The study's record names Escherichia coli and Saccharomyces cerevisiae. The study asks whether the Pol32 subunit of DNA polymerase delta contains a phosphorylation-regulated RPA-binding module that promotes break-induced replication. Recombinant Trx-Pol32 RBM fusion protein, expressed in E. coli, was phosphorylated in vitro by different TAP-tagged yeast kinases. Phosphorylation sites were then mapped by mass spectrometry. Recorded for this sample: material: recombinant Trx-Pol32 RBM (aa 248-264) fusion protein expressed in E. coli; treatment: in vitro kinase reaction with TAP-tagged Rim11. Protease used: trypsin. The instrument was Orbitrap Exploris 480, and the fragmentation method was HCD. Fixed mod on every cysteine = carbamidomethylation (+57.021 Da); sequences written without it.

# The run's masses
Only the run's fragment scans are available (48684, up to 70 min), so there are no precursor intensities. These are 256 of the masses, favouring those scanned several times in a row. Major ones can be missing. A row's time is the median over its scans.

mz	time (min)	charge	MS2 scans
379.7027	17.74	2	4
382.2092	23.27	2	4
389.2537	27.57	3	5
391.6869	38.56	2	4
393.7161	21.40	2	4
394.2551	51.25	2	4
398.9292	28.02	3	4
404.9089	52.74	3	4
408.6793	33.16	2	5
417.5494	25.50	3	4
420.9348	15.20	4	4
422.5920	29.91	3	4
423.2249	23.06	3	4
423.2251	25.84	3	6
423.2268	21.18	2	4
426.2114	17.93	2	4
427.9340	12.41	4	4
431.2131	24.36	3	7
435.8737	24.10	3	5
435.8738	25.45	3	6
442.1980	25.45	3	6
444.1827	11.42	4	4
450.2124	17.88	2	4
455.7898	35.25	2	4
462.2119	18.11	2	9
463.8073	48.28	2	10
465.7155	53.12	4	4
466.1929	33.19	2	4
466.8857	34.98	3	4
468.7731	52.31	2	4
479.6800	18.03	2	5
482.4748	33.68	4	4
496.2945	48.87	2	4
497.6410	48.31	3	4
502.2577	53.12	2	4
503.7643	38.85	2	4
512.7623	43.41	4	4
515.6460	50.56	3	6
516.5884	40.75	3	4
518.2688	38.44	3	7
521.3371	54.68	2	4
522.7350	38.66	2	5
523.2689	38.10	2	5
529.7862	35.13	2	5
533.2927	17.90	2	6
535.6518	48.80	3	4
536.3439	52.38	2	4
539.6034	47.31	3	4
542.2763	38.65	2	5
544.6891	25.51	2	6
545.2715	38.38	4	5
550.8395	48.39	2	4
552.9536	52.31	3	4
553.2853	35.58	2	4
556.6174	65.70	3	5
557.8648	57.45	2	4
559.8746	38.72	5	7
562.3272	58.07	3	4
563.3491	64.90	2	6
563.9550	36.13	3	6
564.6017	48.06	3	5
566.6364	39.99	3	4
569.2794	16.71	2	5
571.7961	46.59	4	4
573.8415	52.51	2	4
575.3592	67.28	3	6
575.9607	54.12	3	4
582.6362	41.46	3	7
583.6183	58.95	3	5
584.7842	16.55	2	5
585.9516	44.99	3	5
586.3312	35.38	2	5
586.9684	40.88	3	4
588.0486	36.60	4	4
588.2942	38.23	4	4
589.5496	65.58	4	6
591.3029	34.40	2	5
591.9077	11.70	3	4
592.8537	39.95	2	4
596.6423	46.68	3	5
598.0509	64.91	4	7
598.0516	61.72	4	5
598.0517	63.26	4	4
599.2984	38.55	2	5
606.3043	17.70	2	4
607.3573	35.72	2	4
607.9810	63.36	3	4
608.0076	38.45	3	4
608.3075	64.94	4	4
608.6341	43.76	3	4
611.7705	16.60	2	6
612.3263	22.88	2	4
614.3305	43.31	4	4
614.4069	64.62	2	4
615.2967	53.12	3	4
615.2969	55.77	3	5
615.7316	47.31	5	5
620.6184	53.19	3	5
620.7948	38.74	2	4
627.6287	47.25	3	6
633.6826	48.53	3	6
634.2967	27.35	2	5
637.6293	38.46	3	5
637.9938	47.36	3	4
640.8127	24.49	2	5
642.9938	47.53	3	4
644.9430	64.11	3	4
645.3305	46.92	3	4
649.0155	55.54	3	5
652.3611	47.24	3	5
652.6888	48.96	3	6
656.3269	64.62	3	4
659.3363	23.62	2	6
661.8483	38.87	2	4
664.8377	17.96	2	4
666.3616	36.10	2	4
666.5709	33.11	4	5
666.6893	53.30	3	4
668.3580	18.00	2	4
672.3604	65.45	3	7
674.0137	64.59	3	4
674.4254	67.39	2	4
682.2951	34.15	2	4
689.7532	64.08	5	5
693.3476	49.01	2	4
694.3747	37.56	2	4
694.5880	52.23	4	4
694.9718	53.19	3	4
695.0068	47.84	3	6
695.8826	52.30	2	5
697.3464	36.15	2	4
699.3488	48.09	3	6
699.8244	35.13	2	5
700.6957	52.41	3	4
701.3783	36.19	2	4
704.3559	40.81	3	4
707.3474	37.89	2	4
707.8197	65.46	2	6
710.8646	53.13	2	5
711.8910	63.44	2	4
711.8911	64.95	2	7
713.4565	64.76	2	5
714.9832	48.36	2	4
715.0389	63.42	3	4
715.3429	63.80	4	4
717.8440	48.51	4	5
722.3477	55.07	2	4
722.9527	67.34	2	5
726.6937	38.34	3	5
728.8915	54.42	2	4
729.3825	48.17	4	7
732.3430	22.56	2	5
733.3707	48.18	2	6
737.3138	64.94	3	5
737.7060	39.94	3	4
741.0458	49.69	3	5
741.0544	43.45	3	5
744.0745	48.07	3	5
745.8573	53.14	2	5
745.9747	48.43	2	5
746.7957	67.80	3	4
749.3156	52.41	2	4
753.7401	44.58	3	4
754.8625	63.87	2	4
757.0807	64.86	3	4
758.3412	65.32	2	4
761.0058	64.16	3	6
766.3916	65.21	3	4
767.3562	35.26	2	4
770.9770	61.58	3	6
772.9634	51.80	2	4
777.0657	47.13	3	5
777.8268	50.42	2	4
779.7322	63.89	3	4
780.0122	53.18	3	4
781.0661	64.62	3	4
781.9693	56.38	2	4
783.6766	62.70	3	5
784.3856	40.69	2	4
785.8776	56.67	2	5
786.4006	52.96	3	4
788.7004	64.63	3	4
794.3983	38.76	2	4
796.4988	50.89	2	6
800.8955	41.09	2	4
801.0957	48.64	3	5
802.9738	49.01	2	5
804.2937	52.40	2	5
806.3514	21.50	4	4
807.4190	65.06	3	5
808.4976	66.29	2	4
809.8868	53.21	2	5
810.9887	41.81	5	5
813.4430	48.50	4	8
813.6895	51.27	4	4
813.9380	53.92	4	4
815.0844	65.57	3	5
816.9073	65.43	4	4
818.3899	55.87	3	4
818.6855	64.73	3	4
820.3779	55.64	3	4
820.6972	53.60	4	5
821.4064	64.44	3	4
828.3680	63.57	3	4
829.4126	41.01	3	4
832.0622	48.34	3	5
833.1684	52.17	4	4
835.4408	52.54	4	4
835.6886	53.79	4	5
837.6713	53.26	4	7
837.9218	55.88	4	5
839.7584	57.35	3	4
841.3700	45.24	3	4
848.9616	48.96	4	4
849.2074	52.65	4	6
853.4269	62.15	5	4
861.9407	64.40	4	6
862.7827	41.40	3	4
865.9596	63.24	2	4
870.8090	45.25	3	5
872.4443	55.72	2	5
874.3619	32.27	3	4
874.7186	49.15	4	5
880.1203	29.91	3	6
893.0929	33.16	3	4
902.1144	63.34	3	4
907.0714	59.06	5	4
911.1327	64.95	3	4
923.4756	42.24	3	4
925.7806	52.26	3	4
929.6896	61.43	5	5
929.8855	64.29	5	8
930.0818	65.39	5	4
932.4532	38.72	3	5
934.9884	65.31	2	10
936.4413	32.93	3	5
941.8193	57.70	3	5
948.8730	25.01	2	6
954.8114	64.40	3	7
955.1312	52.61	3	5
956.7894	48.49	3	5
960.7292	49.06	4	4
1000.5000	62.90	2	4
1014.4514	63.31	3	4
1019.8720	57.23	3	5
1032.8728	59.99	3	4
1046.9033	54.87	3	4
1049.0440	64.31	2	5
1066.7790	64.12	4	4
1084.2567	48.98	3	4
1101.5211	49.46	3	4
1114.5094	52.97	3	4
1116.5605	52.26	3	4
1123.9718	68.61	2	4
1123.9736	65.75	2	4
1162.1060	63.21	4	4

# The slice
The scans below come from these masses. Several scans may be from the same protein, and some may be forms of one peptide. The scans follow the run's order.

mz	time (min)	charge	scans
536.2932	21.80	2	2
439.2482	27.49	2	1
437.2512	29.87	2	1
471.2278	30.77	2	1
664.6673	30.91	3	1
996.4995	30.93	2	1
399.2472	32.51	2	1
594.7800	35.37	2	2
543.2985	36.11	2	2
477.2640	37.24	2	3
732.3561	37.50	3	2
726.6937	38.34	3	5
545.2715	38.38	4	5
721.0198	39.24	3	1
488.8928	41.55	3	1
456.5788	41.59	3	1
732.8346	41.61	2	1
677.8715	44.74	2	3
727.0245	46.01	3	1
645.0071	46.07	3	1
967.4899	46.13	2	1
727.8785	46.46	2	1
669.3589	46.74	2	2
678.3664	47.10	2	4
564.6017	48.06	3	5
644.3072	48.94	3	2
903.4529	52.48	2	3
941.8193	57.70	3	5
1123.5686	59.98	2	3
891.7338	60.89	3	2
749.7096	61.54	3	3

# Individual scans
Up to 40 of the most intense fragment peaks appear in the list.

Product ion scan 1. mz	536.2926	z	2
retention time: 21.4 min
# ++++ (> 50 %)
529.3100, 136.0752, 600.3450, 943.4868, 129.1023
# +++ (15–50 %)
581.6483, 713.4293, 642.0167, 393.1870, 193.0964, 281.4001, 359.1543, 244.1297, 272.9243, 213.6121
What each peak is:
y5: 529.3100
y6: 600.3450
y7: 713.4293
y9: 943.4868
b2: 244.1297
b3: 359.1543
Leading candidate: KDDLAPSLGR
Probability: 99%
Source protein: UDP-N-acetylmuramate--L-alanyl-gamma-D-glutamyl-meso-2,6-diaminoheptandioate ligase (mpl, P37773)

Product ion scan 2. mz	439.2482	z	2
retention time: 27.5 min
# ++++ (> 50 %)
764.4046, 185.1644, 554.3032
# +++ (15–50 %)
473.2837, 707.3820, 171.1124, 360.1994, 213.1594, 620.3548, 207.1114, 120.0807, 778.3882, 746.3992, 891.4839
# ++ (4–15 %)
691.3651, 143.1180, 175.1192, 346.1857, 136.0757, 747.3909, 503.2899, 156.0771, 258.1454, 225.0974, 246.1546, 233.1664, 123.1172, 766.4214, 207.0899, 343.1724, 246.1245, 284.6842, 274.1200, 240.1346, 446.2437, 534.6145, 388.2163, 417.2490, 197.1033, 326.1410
What each peak is:
y1: 175.1192
y2: 246.1546
y3: 360.1994
y4: 473.2837
y5: 620.3548
y6: 707.3820
y7: 764.4046
b2: 171.1124
b3: 258.1454
y3-NH3: 343.1724
y7-H2O: 746.3992
b3-H2O: 240.1346
a2: 143.1180
int. FINA: 446.2437
imm. F: 120.0807
Leading candidate: LGSFINAR
Probability: 99%
Source protein: UDP-N-acetylmuramate--L-alanyl-gamma-D-glutamyl-meso-2,6-diaminoheptandioate ligase (mpl, P37773)

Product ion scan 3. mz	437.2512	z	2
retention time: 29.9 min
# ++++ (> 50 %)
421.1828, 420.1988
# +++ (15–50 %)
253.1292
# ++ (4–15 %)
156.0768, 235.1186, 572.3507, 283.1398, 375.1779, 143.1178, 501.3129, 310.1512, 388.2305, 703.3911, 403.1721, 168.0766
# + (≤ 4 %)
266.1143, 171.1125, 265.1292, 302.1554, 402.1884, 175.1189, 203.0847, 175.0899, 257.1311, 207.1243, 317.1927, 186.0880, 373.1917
What each peak is:
y1: 175.1189
y3: 317.1927
y4: 388.2305
y5: 501.3129
y6: 572.3507
y7: 703.3911
b2: 171.1125
b3: 302.1554
b4: 373.1917
a2: 143.1178
Leading candidate: GLMAIAAAR
Probability: 99%
Source protein: UDP-N-acetylmuramate--L-alanyl-gamma-D-glutamyl-meso-2,6-diaminoheptandioate ligase (mpl, P37773)

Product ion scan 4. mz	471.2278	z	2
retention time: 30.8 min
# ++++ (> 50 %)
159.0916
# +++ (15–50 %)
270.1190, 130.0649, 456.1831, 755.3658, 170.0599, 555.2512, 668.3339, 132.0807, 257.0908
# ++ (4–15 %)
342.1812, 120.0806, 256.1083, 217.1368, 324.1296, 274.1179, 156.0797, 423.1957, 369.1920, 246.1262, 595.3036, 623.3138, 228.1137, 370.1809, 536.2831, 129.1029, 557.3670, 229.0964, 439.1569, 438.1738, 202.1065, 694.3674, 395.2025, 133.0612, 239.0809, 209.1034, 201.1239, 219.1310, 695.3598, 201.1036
What each peak is:
y1: 133.0612
y2: 270.1190
y4: 456.1831
y5: 555.2512
y6: 668.3339
y7: 755.3658
b2: 274.1179
y4-H2O: 438.1738
y4-NH3: 439.1569
b2-H2O: 256.1083
b3-H2O: 369.1920
a2: 246.1262
int. SL: 201.1239
int. GEH: 324.1296
int. VGEH: 423.1957
imm. W: 159.0916
Leading candidate: WSLVGEHN
Probability: 99%
Source protein: UDP-N-acetylmuramate--L-alanyl-gamma-D-glutamyl-meso-2,6-diaminoheptandioate ligase (mpl, P37773)

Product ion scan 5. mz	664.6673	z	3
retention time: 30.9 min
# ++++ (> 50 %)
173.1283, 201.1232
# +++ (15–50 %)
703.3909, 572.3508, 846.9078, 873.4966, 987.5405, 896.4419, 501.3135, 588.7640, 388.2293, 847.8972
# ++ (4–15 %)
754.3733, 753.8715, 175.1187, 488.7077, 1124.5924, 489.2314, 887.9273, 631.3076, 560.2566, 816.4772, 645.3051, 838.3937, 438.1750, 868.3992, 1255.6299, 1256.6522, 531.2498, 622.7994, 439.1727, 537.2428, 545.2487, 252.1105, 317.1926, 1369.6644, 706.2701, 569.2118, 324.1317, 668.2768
Against scan 3, the neutral mass is about 1118.49 Da heavier. Recurring here: that scan's y1, y3, y4, y5, y6 and y7.
What each peak is:
y1: 175.1187
y3: 317.1926
y4: 388.2293
y5: 501.3135
y6: 572.3508
y7: 703.3909
y8: 816.4772
y9: 873.4966
y10: 987.5405
y11: 1124.5924
y12: 1255.6299
y14^2: 753.8715
y16^2: 846.9078
y17^2: 896.4419
b2: 201.1232
b8: 868.3992
b10^2: 560.2566
b11^2: 588.7640
b12^2: 645.3051
y17-NH3^2: 887.9273
a2: 173.1283
int. HN: 252.1105
int. GEH: 324.1317
int. GEHN: 438.1750
y14^2 M+1: 754.3733
Leading candidate: SLVGEHNMHNGLMAIAAAR
Probability: 99%
Source protein: UDP-N-acetylmuramate--L-alanyl-gamma-D-glutamyl-meso-2,6-diaminoheptandioate ligase (mpl, P37773)

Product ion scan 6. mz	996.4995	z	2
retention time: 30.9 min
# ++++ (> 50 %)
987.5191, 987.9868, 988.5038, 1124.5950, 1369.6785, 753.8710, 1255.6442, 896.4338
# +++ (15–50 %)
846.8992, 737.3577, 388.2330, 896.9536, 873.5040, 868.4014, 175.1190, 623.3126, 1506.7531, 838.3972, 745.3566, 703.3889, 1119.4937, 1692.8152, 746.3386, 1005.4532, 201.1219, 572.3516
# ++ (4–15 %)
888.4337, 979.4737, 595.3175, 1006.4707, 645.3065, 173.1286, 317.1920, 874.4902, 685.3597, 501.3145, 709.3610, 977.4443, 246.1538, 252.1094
Same neutral mass as scan 5, in a different charge state and at about the same time. Shared peaks include that scan's y6, y7, y9, y11, y12, y14^2, y16^2 and y17^2.
What each peak is:
y1: 175.1190
y2: 246.1538
y3: 317.1920
y4: 388.2330
y5: 501.3145
y6: 572.3516
y7: 703.3889
y9: 873.5040
y11: 1124.5950
y12: 1255.6442
y13: 1369.6785
y14: 1506.7531
y14^2: 753.8710
y16: 1692.8152
y16^2: 846.8992
y17^2: 896.4338
b2: 201.1219
b6: 623.3126
b7: 737.3577
b8: 868.4014
b9: 1005.4532
b10: 1119.4937
b12^2: 645.3065
b14^2: 746.3386
b16^2: 838.3972
y14-NH3^2: 745.3566
a2: 173.1286
a6: 595.3175
a7: 709.3610
p-NH3^2: 987.9868
int. HN: 252.1094
Leading candidate: SLVGEHNMHNGLMAIAAAR
Probability: 99%
Source protein: UDP-N-acetylmuramate--L-alanyl-gamma-D-glutamyl-meso-2,6-diaminoheptandioate ligase (mpl, P37773)

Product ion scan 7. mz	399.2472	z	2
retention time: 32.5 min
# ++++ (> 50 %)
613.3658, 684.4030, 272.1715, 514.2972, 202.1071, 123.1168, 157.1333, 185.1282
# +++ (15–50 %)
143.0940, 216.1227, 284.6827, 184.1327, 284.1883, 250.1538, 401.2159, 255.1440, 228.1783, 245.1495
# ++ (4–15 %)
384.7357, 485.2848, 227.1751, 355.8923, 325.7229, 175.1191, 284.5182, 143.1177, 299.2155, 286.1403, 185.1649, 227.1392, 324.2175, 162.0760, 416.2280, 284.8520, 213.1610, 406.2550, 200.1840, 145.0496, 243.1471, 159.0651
What each peak is:
y1: 175.1191
y2: 272.1715
y3: 401.2159
y4: 514.2972
y5: 613.3658
y6: 684.4030
b2: 185.1282
y2-NH3: 255.1440
a2: 157.1333
int. VL-CO: 185.1649
int. VL: 213.1610
Leading candidate: IAVLEPR
Probability: 99%
Source protein: UDP-N-acetylmuramate--L-alanyl-gamma-D-glutamyl-meso-2,6-diaminoheptandioate ligase (mpl, P37773)

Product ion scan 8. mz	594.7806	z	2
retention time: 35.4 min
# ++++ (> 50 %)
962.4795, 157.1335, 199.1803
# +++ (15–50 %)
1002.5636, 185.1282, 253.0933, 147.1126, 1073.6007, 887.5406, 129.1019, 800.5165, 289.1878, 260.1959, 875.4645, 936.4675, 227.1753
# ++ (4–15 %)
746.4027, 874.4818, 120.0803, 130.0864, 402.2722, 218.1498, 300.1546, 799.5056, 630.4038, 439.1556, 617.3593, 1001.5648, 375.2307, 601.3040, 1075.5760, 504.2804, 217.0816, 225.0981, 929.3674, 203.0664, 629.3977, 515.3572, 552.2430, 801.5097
What each peak is:
y1: 147.1126
y2: 260.1959
y3: 375.2307
y8: 936.4675
b2: 253.0933
b4: 439.1556
b5: 552.2430
b8: 929.3674
y1-H2O: 129.1019
y1-NH3: 130.0864
a2: 225.0981
int. ADI: 300.1546
imm. F: 120.0803
Leading candidate: DHADIFDDLK
Probability: 99%
Source protein: UDP-N-acetylmuramate--L-alanyl-gamma-D-glutamyl-meso-2,6-diaminoheptandioate ligase (mpl, P37773)

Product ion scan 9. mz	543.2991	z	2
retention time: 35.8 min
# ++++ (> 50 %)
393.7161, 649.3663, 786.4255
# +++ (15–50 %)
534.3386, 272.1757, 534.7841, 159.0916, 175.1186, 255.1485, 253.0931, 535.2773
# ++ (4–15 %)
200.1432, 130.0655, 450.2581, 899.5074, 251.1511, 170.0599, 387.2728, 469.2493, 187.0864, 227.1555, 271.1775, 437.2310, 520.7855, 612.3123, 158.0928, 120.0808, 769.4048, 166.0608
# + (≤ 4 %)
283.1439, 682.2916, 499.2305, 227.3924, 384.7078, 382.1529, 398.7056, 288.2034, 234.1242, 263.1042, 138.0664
What each peak is:
y1: 175.1186
y2: 288.2034
y3: 387.2728
y4: 534.3386
y5: 649.3663
y6: 786.4255
y6^2: 393.7161
y7: 899.5074
y7^2: 450.2581
b3: 437.2310
y1-NH3: 158.0928
y2-NH3: 271.1775
y6-NH3: 769.4048
y6-H2O^2: 384.7078
a2: 272.1757
p-NH3^2: 534.7841
int. LH: 251.1511
int. HD: 253.0931
int. DF: 263.1042
int. HDFV: 499.2305
imm. F: 120.0808
imm. W: 159.0916
Leading candidate: WLHDFVLR
Probability: 99%
Source protein: UDP-N-acetylmuramate--L-alanyl-gamma-D-glutamyl-meso-2,6-diaminoheptandioate ligase (mpl, P37773)

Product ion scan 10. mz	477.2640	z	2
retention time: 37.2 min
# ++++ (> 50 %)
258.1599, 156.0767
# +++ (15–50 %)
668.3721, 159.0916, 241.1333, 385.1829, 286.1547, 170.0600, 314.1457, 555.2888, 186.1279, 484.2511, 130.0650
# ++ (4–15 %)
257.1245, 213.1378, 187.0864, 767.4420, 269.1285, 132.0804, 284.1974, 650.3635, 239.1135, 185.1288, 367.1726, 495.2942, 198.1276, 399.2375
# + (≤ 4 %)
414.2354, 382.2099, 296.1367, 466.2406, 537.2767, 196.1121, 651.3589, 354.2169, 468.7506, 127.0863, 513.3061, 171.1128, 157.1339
What each peak is:
y1: 156.0767
y2: 257.1245
y3: 314.1457
y4: 385.1829
y5: 484.2511
y6: 555.2888
y7: 668.3721
y8: 767.4420
b2: 286.1547
b3: 399.2375
y2-H2O: 239.1135
y3-H2O: 296.1367
y4-H2O: 367.1726
y5-H2O: 466.2406
y6-H2O: 537.2767
y7-H2O: 650.3635
a2: 258.1599
p-NH3^2: 468.7506
int. LA-CO: 157.1339
int. AV: 171.1128
int. LA: 185.1288
int. VLA: 284.1974
imm. W: 159.0916
Leading candidate: WVLAVAGTH
Probability: 99%
Source protein: UDP-N-acetylmuramate--L-alanyl-gamma-D-glutamyl-meso-2,6-diaminoheptandioate ligase (mpl, P37773)

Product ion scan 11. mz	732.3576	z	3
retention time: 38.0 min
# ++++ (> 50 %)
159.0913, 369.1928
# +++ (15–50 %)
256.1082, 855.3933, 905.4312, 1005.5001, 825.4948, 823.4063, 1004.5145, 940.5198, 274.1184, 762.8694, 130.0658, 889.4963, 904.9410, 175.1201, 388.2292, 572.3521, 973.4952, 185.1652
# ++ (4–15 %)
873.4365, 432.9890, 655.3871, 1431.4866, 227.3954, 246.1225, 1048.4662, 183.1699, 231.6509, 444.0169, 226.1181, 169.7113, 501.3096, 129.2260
Compared with scan 6, the neutral mass is about 203.07 Da heavier. Recurring here: scan 6's y1, y4, y5 and y6. Moved by the same mass, divided by the ion's charge: that scan's y14^2 to 855.3933 (y16^2 here).
What each peak is:
y1: 175.1201
y4: 388.2292
y5: 501.3096
y6: 572.3521
y9: 889.4963
y10: 1004.5145
y16^2: 855.3933
y17^2: 904.9410
b2: 274.1184
y7-CH4SO: 655.3871
y9-CH4SO: 825.4948
y10-CH4SO: 940.5198
b2-H2O: 256.1082
b3-H2O: 369.1928
b8-H2O: 905.4312
a2: 246.1225
imm. W: 159.0913
Leading candidate: WSLVGEHNMHN(deam)GLM(ox)AIAAAR
Probability: 90%
Source protein: UDP-N-acetylmuramate--L-alanyl-gamma-D-glutamyl-meso-2,6-diaminoheptandioate ligase (mpl, P37773)

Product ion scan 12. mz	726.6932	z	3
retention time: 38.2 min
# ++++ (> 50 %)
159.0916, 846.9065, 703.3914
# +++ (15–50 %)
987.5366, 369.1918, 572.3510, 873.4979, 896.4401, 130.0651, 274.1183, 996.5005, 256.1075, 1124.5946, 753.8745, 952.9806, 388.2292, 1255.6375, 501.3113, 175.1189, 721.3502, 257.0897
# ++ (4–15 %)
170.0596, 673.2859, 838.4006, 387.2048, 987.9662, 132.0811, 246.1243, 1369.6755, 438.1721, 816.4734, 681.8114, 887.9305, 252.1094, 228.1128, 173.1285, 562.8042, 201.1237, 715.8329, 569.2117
Compared with scan 6, this peptide measures about 186.07 Da heavier. The peaks in common include that scan's y7, y9, y11, y12, y13, y14^2, y16^2 and y17^2. Shifted by that mass: scan 6's b2 to 387.2048 (b3 here).
What each peak is:
y1: 175.1189
y4: 388.2292
y5: 501.3113
y6: 572.3510
y7: 703.3914
y8: 816.4734
y9: 873.4979
y10: 987.5366
y11: 1124.5946
y11^2: 562.8042
y12: 1255.6375
y13: 1369.6755
y14^2: 753.8745
y16^2: 846.9065
y17^2: 896.4401
y18^2: 952.9806
y19^2: 996.5005
b2: 274.1183
b3: 387.2048
b12^2: 681.8114
y16-NH3^2: 838.4006
y17-NH3^2: 887.9305
b2-H2O: 256.1075
b3-H2O: 369.1918
b12-NH3^2: 673.2859
a2: 246.1243
int. SL-CO: 173.1285
int. SL: 201.1237
int. HN: 252.1094
int. GEHN: 438.1721
imm. W: 159.0916
Leading candidate: WSLVGEHNMHNGLMAIAAAR
Probability: 99%
Source protein: UDP-N-acetylmuramate--L-alanyl-gamma-D-glutamyl-meso-2,6-diaminoheptandioate ligase (mpl, P37773)

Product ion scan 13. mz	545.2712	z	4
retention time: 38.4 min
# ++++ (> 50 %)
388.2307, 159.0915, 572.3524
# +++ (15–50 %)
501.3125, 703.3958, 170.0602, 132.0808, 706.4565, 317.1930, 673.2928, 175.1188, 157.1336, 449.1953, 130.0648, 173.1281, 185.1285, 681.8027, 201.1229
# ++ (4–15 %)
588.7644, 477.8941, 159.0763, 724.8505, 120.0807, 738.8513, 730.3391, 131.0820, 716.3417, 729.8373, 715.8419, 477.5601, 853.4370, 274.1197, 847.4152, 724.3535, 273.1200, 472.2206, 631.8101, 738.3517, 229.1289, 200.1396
Same neutral mass as scan 12, in a different charge state and at about the same time. Recurring here: that scan's b2, b12^2, y1, y4, y5, y6 and y7.
What each peak is:
y1: 175.1188
y3: 317.1930
y4: 388.2307
y5: 501.3125
y6: 572.3524
y7: 703.3958
b2: 274.1197
b12^2: 681.8027
b13^2: 738.3517
y2-NH3: 229.1289
b12-NH3^2: 673.2928
b13-NH3^2: 729.8373
int. AI-CO: 157.1336
int. SL-CO: 173.1281
int. AI: 185.1285
int. SL: 201.1229
imm. W: 159.0915
b13-NH3^2 M+1: 730.3391
b13^2 M+1: 738.8513
Leading candidate: WSLVGEHNMHNGLMAIAAAR
Probability: 90%
Source protein: UDP-N-acetylmuramate--L-alanyl-gamma-D-glutamyl-meso-2,6-diaminoheptandioate ligase (mpl, P37773)

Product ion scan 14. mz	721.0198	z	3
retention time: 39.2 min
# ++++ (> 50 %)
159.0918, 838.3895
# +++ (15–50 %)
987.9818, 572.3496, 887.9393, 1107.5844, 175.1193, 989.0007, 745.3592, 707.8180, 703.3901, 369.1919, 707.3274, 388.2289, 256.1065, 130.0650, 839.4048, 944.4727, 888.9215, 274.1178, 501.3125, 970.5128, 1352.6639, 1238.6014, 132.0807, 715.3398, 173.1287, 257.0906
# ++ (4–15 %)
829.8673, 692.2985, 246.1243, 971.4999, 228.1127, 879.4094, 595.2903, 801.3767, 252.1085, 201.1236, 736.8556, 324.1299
Compared with scan 13, this peptide measures about 17.02 Da lighter. Recurring here: that scan's b2, y1, y4, y5, y6 and y7.
What each peak is:
y1: 175.1193
y4: 388.2289
y5: 501.3125
y6: 572.3496
y7: 703.3901
y10: 970.5128
y12: 1238.6014
y13: 1352.6639
y14^2: 745.3592
y16^2: 838.3895
y18^2: 944.4727
y19^2: 987.9818
b2: 274.1178
y17-NH3^2: 879.4094
b2-H2O: 256.1065
b3-H2O: 369.1919
a2: 246.1243
p-NH3^3: 715.3398
int. SL-CO: 173.1287
int. SL: 201.1236
int. HN: 252.1085
int. GEH: 324.1299
imm. W: 159.0918
Leading candidate: WSLVGEHNMHN(-nh3)GLMAIAAAR
Probability: 70%
Source protein: UDP-N-acetylmuramate--L-alanyl-gamma-D-glutamyl-meso-2,6-diaminoheptandioate ligase (mpl, P37773), if the peptide is right

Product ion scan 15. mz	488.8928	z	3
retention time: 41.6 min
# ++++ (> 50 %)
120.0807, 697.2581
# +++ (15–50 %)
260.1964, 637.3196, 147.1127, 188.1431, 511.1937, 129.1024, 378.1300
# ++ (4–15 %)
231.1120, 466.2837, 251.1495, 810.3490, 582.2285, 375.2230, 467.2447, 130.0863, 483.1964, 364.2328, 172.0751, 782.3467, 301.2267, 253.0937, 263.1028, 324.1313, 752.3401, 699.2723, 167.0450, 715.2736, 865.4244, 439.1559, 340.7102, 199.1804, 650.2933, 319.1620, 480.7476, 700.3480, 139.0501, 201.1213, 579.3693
Compared with scan 8, the neutral mass is about 276.11 Da heavier. The peaks in common include scan 8's y1, y2 and y3. Moved by the same mass: scan 8's b4 to 715.2736 (b6 here).
What each peak is:
y1: 147.1127
y2: 260.1964
y3: 375.2230
y5: 637.3196
y5^2: 319.1620
y7: 865.4244
b6: 715.2736
y1-H2O: 129.1024
y1-NH3: 130.0863
b4-H2O: 511.1937
b5-H2O: 582.2285
b6-H2O: 697.2581
b7-H2O: 810.3490
int. DH: 253.0937
int. FD: 263.1028
int. DHA: 324.1313
int. FDD: 378.1300
int. DHAD: 439.1559
imm. F: 120.0807
Leading candidate: EFDHADIFDDLK
Probability: 99%
Source protein: UDP-N-acetylmuramate--L-alanyl-gamma-D-glutamyl-meso-2,6-diaminoheptandioate ligase (mpl, P37773)

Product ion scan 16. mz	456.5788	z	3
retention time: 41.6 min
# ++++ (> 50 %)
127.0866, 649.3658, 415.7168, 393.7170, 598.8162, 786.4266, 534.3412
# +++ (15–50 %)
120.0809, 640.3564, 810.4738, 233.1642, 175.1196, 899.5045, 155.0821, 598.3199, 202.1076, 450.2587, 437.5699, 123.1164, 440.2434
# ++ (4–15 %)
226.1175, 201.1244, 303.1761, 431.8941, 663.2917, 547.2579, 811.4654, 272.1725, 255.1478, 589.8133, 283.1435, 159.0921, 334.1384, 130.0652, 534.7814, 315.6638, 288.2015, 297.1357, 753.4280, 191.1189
Against scan 9, this peptide measures about 282.13 Da heavier. Shared peaks include scan 9's y1, y2, y4, y5, y6, y6^2, y7 and y7^2.
What each peak is:
y1: 175.1196
y2: 288.2015
y4: 534.3412
y5: 649.3658
y6: 786.4266
y6^2: 393.7170
y7: 899.5045
y7^2: 450.2587
y10^3: 437.5699
b2: 155.0821
b3: 283.1435
y8-NH3^2: 534.7814
y9-H2O^2: 598.3199
y9-NH3^2: 598.8162
a2: 127.0866
a3: 255.1478
int. PQ: 226.1175
imm. F: 120.0809
imm. W: 159.0921
Leading candidate: GPQWLHDFVLR
Probability: 99%
Source protein: UDP-N-acetylmuramate--L-alanyl-gamma-D-glutamyl-meso-2,6-diaminoheptandioate ligase (mpl, P37773)

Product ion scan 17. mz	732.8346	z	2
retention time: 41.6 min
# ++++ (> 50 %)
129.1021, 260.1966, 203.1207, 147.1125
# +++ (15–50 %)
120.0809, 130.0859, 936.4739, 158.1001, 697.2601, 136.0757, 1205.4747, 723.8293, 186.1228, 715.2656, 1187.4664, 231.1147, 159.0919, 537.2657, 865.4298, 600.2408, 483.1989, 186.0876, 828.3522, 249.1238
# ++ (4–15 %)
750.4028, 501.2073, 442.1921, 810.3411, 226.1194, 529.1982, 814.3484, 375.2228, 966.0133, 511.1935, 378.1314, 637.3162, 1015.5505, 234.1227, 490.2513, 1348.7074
The same neutral mass as scan 15, at another charge and at about the same time. The peaks in common include that scan's b6, y1, y2, y3, y5 and y7.
What each peak is:
y1: 147.1125
y2: 260.1966
y3: 375.2228
y4: 490.2513
y5: 637.3162
y6: 750.4028
y7: 865.4298
y8: 936.4739
y9^2: 537.2657
b4: 529.1982
b5: 600.2408
b6: 715.2656
b7: 828.3522
b10: 1205.4747
y1-H2O: 129.1021
y1-NH3: 130.0859
b4-H2O: 511.1935
b6-H2O: 697.2601
b7-H2O: 810.3411
b10-H2O: 1187.4664
a2: 249.1238
a4: 501.2073
p-H2O^2: 723.8293
int. FDD: 378.1314
imm. F: 120.0809
Leading candidate: EFDHADIFDDLK
Probability: 99%
Source protein: UDP-N-acetylmuramate--L-alanyl-gamma-D-glutamyl-meso-2,6-diaminoheptandioate ligase (mpl, P37773)

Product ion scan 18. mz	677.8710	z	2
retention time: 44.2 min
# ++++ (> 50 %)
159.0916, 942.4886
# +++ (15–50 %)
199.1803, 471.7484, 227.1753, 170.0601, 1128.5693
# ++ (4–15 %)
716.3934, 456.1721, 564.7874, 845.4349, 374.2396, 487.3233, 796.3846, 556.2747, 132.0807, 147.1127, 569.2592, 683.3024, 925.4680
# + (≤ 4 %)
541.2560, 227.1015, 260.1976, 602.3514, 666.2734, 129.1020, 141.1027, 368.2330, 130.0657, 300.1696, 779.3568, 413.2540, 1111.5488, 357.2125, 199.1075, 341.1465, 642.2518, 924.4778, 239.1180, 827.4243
What each peak is:
y1: 147.1127
y2: 260.1976
y3: 374.2396
y4: 487.3233
y5: 602.3514
y6: 716.3934
y7: 845.4349
y8: 942.4886
y8^2: 471.7484
y9: 1128.5693
y9^2: 564.7874
b2: 227.1753
b3: 413.2540
y1-H2O: 129.1020
y3-NH3: 357.2125
y7-H2O: 827.4243
y8-H2O: 924.4778
y8-NH3: 925.4680
y9-NH3: 1111.5488
y9-NH3^2: 556.2747
a2: 199.1803
int. PE-CO: 199.1075
int. PE: 227.1015
int. IW: 300.1696
int. PEN: 341.1465
int. PEND: 456.1721
int. PENDI: 569.2592
int. PENDIN: 683.3024
imm. W: 159.0916
Leading candidate: IIWPENDINLK
Probability: 99%
Source protein: UDP-N-acetylmuramate--L-alanyl-gamma-D-glutamyl-meso-2,6-diaminoheptandioate ligase (mpl, P37773)

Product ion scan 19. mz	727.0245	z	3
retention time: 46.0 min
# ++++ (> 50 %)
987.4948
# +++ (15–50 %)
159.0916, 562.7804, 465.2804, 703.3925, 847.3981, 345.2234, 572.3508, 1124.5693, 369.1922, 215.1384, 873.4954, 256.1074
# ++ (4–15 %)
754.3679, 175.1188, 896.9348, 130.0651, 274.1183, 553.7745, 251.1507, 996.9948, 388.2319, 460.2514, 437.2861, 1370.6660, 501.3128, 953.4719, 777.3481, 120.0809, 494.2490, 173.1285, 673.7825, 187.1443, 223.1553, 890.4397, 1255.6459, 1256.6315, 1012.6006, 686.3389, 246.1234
Against scan 12, this peptide measures about 0.99 Da heavier. The peaks in common include scan 12's b2, y1, y4, y5, y6, y7 and y9. Shifted by that mass, divided by the ion's charge: scan 12's y12 to 1256.6315, y13 to 1370.6660, y14^2 to 754.3679, y16^2 to 847.3981, y17^2 to 896.9348.
What each peak is:
y1: 175.1188
y4: 388.2319
y5: 501.3128
y6: 572.3508
y7: 703.3925
y9: 873.4954
y12: 1256.6315
y13: 1370.6660
y14^2: 754.3679
y16^2: 847.3981
y17^2: 896.9348
y18^2: 953.4719
y19^2: 996.9948
b2: 274.1183
b2-H2O: 256.1074
b3-H2O: 369.1922
b12-NH3^2: 673.7825
a2: 246.1234
imm. W: 159.0916
Leading candidate: WSLVGEHNMHN(deam)GLMAIAAAR
Probability: 75%
Other candidates: WSLVGEHN(deam)MHNGLMAIAAAR 20%
Positional isomers that this scan does not fully resolve.
Source protein: UDP-N-acetylmuramate--L-alanyl-gamma-D-glutamyl-meso-2,6-diaminoheptandioate ligase (mpl, P37773)

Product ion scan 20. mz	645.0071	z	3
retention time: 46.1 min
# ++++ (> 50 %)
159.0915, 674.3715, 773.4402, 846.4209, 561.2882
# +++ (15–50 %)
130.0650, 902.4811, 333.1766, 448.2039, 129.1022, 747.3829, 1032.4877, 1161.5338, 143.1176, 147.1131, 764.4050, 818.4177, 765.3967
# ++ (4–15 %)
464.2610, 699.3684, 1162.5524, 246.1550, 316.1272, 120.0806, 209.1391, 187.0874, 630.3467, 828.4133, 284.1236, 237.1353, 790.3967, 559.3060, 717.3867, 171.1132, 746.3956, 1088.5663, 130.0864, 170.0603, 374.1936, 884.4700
What each peak is: no ion series assigned
Leading candidate: no reliable match

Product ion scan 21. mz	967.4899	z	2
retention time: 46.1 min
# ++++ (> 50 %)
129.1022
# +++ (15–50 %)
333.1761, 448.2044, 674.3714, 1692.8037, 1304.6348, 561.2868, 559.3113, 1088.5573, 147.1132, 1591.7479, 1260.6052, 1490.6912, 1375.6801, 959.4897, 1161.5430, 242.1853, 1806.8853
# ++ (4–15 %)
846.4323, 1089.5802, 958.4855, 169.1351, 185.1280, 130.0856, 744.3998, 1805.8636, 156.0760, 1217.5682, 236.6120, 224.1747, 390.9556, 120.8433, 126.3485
What each peak is:
y1: 147.1132
y3: 333.1761
y4: 448.2044
y5: 561.2868
y6: 674.3714
y9: 1088.5573
y11: 1304.6348
y12: 1375.6801
y13: 1490.6912
y14: 1591.7479
y15: 1692.8037
y16: 1805.8636
b2: 242.1853
b5: 559.3113
b8: 846.4323
b10: 1161.5430
b11: 1260.6052
y1-H2O: 129.1022
y1-NH3: 130.0856
b2-H2O: 224.1747
p-H2O^2: 958.4855
Leading candidate: KLTTDASEWEVLLDGEK
Probability: 99%
Source protein: UDP-N-acetylmuramate--L-alanyl-gamma-D-glutamyl-meso-2,6-diaminoheptandioate ligase (mpl, P37773)

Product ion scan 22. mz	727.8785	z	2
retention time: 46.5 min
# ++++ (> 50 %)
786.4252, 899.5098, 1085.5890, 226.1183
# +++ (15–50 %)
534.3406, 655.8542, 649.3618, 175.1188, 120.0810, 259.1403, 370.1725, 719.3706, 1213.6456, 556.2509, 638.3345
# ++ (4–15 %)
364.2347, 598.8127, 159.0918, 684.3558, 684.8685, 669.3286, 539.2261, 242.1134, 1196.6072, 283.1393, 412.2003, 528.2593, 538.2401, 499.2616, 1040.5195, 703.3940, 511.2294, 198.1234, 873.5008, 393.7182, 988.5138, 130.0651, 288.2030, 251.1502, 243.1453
Against scan 16, this peptide measures about 87.03 Da heavier. The peaks in common include that scan's y1, y2, y4, y5, y6, y6^2 and y7. Moved by the same mass: scan 16's b2 to 242.1134 (b3 here), b3 to 370.1725 (b4 here).
What each peak is:
y1: 175.1188
y2: 288.2030
y4: 534.3406
y5: 649.3618
y6: 786.4252
y6^2: 393.7182
y7: 899.5098
y8: 1085.5890
y9: 1213.6456
y10^2: 655.8542
b3: 242.1134
b4: 370.1725
b5: 556.2509
b6: 669.3286
y9-NH3^2: 598.8127
b5-H2O: 538.2401
b5-NH3: 539.2261
a5: 528.2593
p-NH3^2: 719.3706
int. PQ-CO: 198.1234
int. PQ: 226.1183
int. LH: 251.1502
int. GPQ: 283.1393
int. PQW: 412.2003
imm. F: 120.0810
imm. W: 159.0918
Leading candidate: SGPQWLHDFVLR
Probability: 99%
Source protein: UDP-N-acetylmuramate--L-alanyl-gamma-D-glutamyl-meso-2,6-diaminoheptandioate ligase (mpl, P37773)

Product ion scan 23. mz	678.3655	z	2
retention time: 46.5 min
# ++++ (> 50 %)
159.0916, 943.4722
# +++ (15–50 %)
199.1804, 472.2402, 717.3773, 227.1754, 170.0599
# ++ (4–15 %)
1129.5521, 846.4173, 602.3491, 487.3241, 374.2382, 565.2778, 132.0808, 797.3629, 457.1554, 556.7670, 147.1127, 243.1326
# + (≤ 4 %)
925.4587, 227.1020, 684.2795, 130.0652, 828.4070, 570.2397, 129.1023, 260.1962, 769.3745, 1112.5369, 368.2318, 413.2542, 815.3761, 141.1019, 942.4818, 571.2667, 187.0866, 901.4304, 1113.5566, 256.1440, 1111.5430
Against scan 18, this peptide measures about 0.99 Da heavier. Recurring here: that scan's b2, b3, y1, y2, y3, y4 and y5. Moved by the same mass, divided by the ion's charge: scan 18's y6 to 717.3773, y7 to 846.4173, y8 to 943.4722, y8^2 to 472.2402, y9 to 1129.5521.
What each peak is:
y1: 147.1127
y2: 260.1962
y3: 374.2382
y4: 487.3241
y5: 602.3491
y6: 717.3773
y7: 846.4173
y8: 943.4722
y8^2: 472.2402
y9: 1129.5521
y9^2: 565.2778
b2: 227.1754
b3: 413.2542
y1-H2O: 129.1023
y7-H2O: 828.4070
y8-H2O: 925.4587
y9-H2O: 1111.5430
y9-NH3^2: 556.7670
a2: 199.1804
int. PE: 227.1020
int. PEN(deam)D: 457.1554
int. PEN(deam)DI: 570.2397
int. PEN(deam)DIN: 684.2795
imm. W: 159.0916
Leading candidate: IIWPEN(deam)DINLK
Probability: 99%
Source protein: UDP-N-acetylmuramate--L-alanyl-gamma-D-glutamyl-meso-2,6-diaminoheptandioate ligase (mpl, P37773)

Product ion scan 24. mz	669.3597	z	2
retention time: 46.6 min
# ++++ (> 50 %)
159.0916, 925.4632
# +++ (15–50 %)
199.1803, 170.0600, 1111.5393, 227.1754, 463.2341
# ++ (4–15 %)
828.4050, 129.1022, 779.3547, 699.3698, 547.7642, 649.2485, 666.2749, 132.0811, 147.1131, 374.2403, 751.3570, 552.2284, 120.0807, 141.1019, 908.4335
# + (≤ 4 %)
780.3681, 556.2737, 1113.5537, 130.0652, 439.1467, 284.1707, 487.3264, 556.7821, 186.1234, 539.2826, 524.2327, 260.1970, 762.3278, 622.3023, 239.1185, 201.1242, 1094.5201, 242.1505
Relative to scan 18, this peptide measures about 17.02 Da lighter. The peaks in common include scan 18's b2, y1, y2, y3 and y4. Shifted by that mass, divided by the ion's charge: scan 18's y6 to 699.3698, y7 to 828.4050, y8 to 925.4632, y8^2 to 463.2341, y9 to 1111.5393.
What each peak is:
y1: 147.1131
y2: 260.1970
y3: 374.2403
y4: 487.3264
y6: 699.3698
y7: 828.4050
y8: 925.4632
y8^2: 463.2341
y9: 1111.5393
y9^2: 556.2737
b2: 227.1754
y1-H2O: 129.1022
y8-NH3: 908.4335
y9-NH3: 1094.5201
y9-NH3^2: 547.7642
a2: 199.1803
int. PEN(-nh3)D: 439.1467
int. PEN(-nh3)DI: 552.2284
int. PEN(-nh3)DIN: 666.2749
imm. W: 159.0916
Leading candidate: IIWPEN(-nh3)DINLK
Probability: 75%
Source protein: UDP-N-acetylmuramate--L-alanyl-gamma-D-glutamyl-meso-2,6-diaminoheptandioate ligase (mpl, P37773), if the peptide is right

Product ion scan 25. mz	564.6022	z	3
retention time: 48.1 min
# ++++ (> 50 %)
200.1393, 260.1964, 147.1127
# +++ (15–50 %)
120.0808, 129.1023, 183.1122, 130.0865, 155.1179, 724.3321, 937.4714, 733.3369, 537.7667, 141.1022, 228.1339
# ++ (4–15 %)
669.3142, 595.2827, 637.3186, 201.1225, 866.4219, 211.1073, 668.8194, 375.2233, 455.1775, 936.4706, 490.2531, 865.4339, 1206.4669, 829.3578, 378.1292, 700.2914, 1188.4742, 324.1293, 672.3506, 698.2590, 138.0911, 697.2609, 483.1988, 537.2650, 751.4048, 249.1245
Relative to scan 15, the neutral mass is about 227.13 Da heavier. Recurring here: that scan's y1, y2, y3, y5 and y7.
What each peak is:
y1: 147.1127
y2: 260.1964
y3: 375.2233
y4: 490.2531
y5: 637.3186
y7: 865.4339
y8: 936.4706
y9^2: 537.2650
b2: 228.1339
y1-H2O: 129.1023
y1-NH3: 130.0865
b2-NH3: 211.1073
a2: 200.1393
int. DHA: 324.1293
int. FDD: 378.1292
imm. F: 120.0808
Leading candidate: NLEFDHADIFDDLK
Probability: 99%
Source protein: UDP-N-acetylmuramate--L-alanyl-gamma-D-glutamyl-meso-2,6-diaminoheptandioate ligase (mpl, P37773)

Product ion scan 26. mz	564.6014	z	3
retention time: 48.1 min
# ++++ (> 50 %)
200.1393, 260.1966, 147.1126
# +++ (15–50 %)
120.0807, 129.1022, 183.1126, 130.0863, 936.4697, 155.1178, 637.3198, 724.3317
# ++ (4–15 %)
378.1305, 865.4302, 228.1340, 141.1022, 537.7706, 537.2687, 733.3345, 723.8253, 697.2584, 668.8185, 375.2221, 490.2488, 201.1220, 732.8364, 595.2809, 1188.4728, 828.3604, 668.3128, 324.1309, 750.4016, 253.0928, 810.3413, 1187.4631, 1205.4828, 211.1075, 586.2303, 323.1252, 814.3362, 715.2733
Same precursor as scan 25 and at about the same time. Shared peaks include scan 25's y1, y2, y3, y4, y5, y7, y8 and y9^2.
What each peak is:
y1: 147.1126
y2: 260.1966
y3: 375.2221
y4: 490.2488
y5: 637.3198
y6: 750.4016
y7: 865.4302
y8: 936.4697
y9^2: 537.2687
y11^2: 668.3128
y12^2: 732.8364
b2: 228.1340
y1-H2O: 129.1022
y1-NH3: 130.0863
y12-H2O^2: 723.8253
b2-NH3: 211.1075
b7-NH3: 810.3413
a2: 200.1393
int. DH: 253.0928
int. DHA: 324.1309
int. FDD: 378.1305
imm. F: 120.0807
y9^2 M+1: 537.7706
y11^2 M+1: 668.8185
y12-H2O^2 M+1: 724.3317
y12^2 M+1: 733.3345
Leading candidate: NLEFDHADIFDDLK
Probability: 99%
Source protein: UDP-N-acetylmuramate--L-alanyl-gamma-D-glutamyl-meso-2,6-diaminoheptandioate ligase (mpl, P37773)

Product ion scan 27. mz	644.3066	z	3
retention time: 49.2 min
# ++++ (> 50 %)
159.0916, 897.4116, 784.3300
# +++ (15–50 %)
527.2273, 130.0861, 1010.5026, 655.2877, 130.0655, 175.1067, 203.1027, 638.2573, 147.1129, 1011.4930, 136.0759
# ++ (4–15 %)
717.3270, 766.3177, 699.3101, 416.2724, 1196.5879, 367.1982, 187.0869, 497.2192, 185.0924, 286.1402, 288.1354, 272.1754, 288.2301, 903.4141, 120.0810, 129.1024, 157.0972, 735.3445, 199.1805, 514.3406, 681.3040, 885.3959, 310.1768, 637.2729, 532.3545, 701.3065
What each peak is:
y1: 147.1129
y2: 310.1768
y3: 367.1982
y4: 527.2273
y5: 655.2877
y6: 784.3300
y7: 897.4116
y8: 1010.5026
y9: 1196.5879
b2: 203.1027
y1-H2O: 129.1024
y1-NH3: 130.0861
y5-NH3: 638.2573
y6-H2O: 766.3177
b2-H2O: 185.0924
b3-H2O: 286.1402
b8-H2O: 717.3270
a2: 175.1067
int. TW: 288.1354
imm. Y: 136.0759
imm. W: 159.0916
Leading candidate: TTTAGMATWILEQCGYK
Probability: 99%
Source protein: UDP-N-acetylmuramate--L-alanyl-gamma-D-glutamyl-meso-2,6-diaminoheptandioate ligase (mpl, P37773)

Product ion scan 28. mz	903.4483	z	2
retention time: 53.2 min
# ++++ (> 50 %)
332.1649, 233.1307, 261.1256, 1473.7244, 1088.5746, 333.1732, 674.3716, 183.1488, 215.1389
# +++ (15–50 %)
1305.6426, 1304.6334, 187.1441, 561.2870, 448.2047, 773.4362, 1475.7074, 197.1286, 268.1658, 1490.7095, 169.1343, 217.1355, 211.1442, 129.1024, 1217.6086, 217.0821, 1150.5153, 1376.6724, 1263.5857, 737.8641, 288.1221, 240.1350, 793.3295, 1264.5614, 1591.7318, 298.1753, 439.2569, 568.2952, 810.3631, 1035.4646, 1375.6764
Compared with scan 21, this peptide measures about 128.08 Da lighter. The peaks in common include that scan's y4, y5, y6, y9, y11, y12, y13 and y14.
What each peak is:
y3: 333.1732
y4: 448.2047
y5: 561.2870
y6: 674.3716
y7: 773.4362
y9: 1088.5746
y10: 1217.6086
y11: 1304.6334
y12: 1375.6764
y13: 1490.7095
y14: 1591.7318
b2: 215.1389
b13: 1473.7244
y1-H2O: 129.1024
b2-H2O: 197.1286
b3-H2O: 298.1753
a2: 187.1441
int. TD: 217.0821
y11 M+1: 1305.6426
y12 M+1: 1376.6724
Leading candidate: LTTDASEWEVLLDGEK
Probability: 90%
Source protein: UDP-N-acetylmuramate--L-alanyl-gamma-D-glutamyl-meso-2,6-diaminoheptandioate ligase (mpl, P37773)

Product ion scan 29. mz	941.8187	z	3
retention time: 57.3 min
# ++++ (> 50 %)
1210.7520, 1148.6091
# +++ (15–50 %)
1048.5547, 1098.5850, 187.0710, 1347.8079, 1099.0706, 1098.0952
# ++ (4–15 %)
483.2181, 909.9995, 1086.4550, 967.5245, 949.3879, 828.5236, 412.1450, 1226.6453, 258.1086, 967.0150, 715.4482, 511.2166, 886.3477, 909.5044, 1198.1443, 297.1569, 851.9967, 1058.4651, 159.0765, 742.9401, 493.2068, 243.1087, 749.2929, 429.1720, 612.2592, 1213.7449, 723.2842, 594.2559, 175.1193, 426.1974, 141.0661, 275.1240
What each peak is:
y1: 175.1193
y7: 715.4482
y8: 828.5236
y12: 1210.7520
y13: 1347.8079
y14^2: 742.9401
y16^2: 851.9967
y17^2: 909.5044
y18^2: 967.0150
y19^2: 1048.5547
y20^2: 1098.0952
y21^2: 1148.6091
y22^2: 1198.1443
y23^2: 1226.6453
b2: 187.0710
b3: 258.1086
b5: 429.1720
b5-NH3: 412.1450
b6-NH3: 511.2166
b7-NH3: 612.2592
a2: 159.0765
int. ANG: 243.1087
int. HH: 275.1240
y17^2 M+1: 909.9995
y18^2 M+1: 967.5245
Leading candidate: GEANGVTVYDDFAHHPTAILATLAALR
Probability: 99%
Source protein: UDP-N-acetylmuramate--L-alanyl-gamma-D-glutamyl-meso-2,6-diaminoheptandioate ligase (mpl, P37773)

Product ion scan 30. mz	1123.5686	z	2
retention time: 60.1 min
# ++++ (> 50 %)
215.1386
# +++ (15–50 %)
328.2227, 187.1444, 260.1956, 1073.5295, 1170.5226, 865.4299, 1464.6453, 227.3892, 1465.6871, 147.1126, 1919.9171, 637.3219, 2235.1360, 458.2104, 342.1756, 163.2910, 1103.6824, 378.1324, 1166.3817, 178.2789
Relative to scan 25, the neutral mass is about 554.34 Da heavier. The peaks in common include that scan's y1, y2, y5 and y7.
What each peak is:
y1: 147.1126
y2: 260.1956
y5: 637.3219
y7: 865.4299
y9: 1073.5295
y12: 1464.6453
b2: 215.1386
b3: 328.2227
a2: 187.1444
int. LNN: 342.1756
int. FDD: 378.1324
Leading candidate: TLILNNLEFDHADIFDDLK
Probability: 90%
Source protein: UDP-N-acetylmuramate--L-alanyl-gamma-D-glutamyl-meso-2,6-diaminoheptandioate ligase (mpl, P37773)

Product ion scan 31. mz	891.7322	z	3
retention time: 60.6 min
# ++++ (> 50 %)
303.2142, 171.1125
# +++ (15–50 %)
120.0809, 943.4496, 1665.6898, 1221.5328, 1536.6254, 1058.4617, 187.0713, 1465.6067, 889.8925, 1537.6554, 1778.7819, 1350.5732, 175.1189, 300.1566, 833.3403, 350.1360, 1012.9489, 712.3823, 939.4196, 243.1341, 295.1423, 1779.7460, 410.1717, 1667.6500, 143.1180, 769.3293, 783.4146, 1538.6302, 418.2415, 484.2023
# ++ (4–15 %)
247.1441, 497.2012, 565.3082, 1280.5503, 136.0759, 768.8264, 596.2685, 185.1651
What each peak is:
y1: 175.1189
y2: 303.2142
y3: 418.2415
y4: 565.3082
y5: 712.3823
y6: 783.4146
y7: 943.4496
y8: 1058.4617
y9: 1221.5328
y10: 1350.5732
y11: 1465.6067
y12: 1536.6254
y12^2: 768.8264
y13: 1665.6898
y13^2: 833.3403
y14: 1778.7819
y14^2: 889.8925
y15^2: 939.4196
y16^2: 1012.9489
y21^2: 1280.5503
b2: 171.1125
b3: 300.1566
b5-H2O: 484.2023
a2: 143.1180
int. GE: 187.0713
int. IE: 243.1341
int. FV: 247.1441
int. FF: 295.1423
int. SDF: 350.1360
int. DFF: 410.1717
int. SDFF: 497.2012
imm. F: 120.0809
imm. Y: 136.0759
y12^2 M+1: 769.3293
Leading candidate: LGESDFFVIEADEYDCAFFDKR
Probability: 99%
Source protein: UDP-N-acetylmuramate--L-alanyl-gamma-D-glutamyl-meso-2,6-diaminoheptandioate ligase (mpl, P37773)

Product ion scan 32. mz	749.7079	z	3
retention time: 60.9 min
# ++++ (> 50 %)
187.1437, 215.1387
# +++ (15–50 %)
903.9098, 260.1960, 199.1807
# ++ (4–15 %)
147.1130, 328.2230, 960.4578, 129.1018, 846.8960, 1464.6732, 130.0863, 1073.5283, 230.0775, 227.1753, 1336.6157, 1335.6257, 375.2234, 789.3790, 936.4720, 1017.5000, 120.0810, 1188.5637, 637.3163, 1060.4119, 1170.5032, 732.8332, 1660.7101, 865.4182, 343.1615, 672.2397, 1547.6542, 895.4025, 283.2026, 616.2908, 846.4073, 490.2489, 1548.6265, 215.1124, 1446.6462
What each peak is:
y1: 147.1130
y2: 260.1960
y3: 375.2234
y4: 490.2489
y5: 637.3163
y7: 865.4182
y8: 936.4720
y9: 1073.5283
y10: 1188.5637
y11: 1335.6257
y12: 1464.6732
y12^2: 732.8332
y13^2: 789.3790
y14^2: 846.4073
y15^2: 903.9098
y16^2: 960.4578
b2: 215.1387
b3: 328.2230
y1-H2O: 129.1018
y1-NH3: 130.0863
y12-H2O: 1446.6462
y15-NH3^2: 895.4025
a2: 187.1437
int. LI-CO: 199.1807
int. LI: 227.1753
int. N(deam)N: 230.0775
int. LN(deam)N: 343.1615
imm. F: 120.0810
Leading candidate: TLILN(deam)NLEFDHADIFDDLK
Probability: 50%
Other candidates: TLILNN(deam)LEFDHADIFDDLK 50%
Positional isomers that this scan does not fully resolve.
Source protein: UDP-N-acetylmuramate--L-alanyl-gamma-D-glutamyl-meso-2,6-diaminoheptandioate ligase (mpl, P37773)

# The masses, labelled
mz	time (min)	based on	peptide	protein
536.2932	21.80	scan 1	KDDLAPSLGR	mpl
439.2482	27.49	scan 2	LGSFINAR	mpl
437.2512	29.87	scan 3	GLMAIAAAR	mpl
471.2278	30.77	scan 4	WSLVGEHN	mpl
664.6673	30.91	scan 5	SLVGEHNMHNGLMAIAAAR	mpl
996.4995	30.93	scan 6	SLVGEHNMHNGLMAIAAAR	mpl
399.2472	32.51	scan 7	IAVLEPR	mpl
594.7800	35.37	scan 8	DHADIFDDLK	mpl
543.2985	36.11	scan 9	WLHDFVLR	mpl
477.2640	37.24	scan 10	WVLAVAGTH	mpl
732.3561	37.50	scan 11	WSLVGEHNMHN(deam)GLM(ox)AIAAAR	mpl
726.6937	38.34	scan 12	WSLVGEHNMHNGLMAIAAAR	mpl
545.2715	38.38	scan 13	WSLVGEHNMHNGLMAIAAAR	mpl
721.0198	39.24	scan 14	WSLVGEHNMHN(-nh3)GLMAIAAAR (uncertain)	mpl, if the peptide is right
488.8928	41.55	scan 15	EFDHADIFDDLK	mpl
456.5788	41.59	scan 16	GPQWLHDFVLR	mpl
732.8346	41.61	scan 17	EFDHADIFDDLK	mpl
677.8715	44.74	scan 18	IIWPENDINLK	mpl
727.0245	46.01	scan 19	WSLVGEHNMHN(deam)GLMAIAAAR (site uncertain)	mpl
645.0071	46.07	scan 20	not assigned	-
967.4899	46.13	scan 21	KLTTDASEWEVLLDGEK	mpl
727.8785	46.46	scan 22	SGPQWLHDFVLR	mpl
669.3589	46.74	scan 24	IIWPEN(-nh3)DINLK (uncertain)	mpl, if the peptide is right
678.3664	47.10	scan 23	IIWPEN(deam)DINLK	mpl
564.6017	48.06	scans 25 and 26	NLEFDHADIFDDLK	mpl
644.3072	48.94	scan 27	TTTAGMATWILEQCGYK	mpl
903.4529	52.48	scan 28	LTTDASEWEVLLDGEK	mpl
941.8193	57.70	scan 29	GEANGVTVYDDFAHHPTAILATLAALR	mpl
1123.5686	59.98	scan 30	TLILNNLEFDHADIFDDLK	mpl
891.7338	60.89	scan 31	LGESDFFVIEADEYDCAFFDKR	mpl
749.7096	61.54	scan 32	TLILN(deam)NLEFDHADIFDDLK (site uncertain)	mpl

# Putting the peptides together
- Scans 1, 2, 3, 4, 5, 6, 7, 8, 9, 10, 11, 12, 13, 15, 16, 17, 18, 19, 21, 22, 23, 25, 26, 27, 28, 29, 30, 31 and 32: 21 peptides of UDP-N-acetylmuramate--L-alanyl-gamma-D-glutamyl-meso-2,6-diaminoheptandioate ligase (mpl, P37773). These scans cover residues 90-101, 104-112, 115-131, 149-170, 180-198, 217-227, 251-267, 273-292, 305-312, 319-345, 355-361 and 371-380 of its 457 residues. Scans 14 and 24 may belong here too.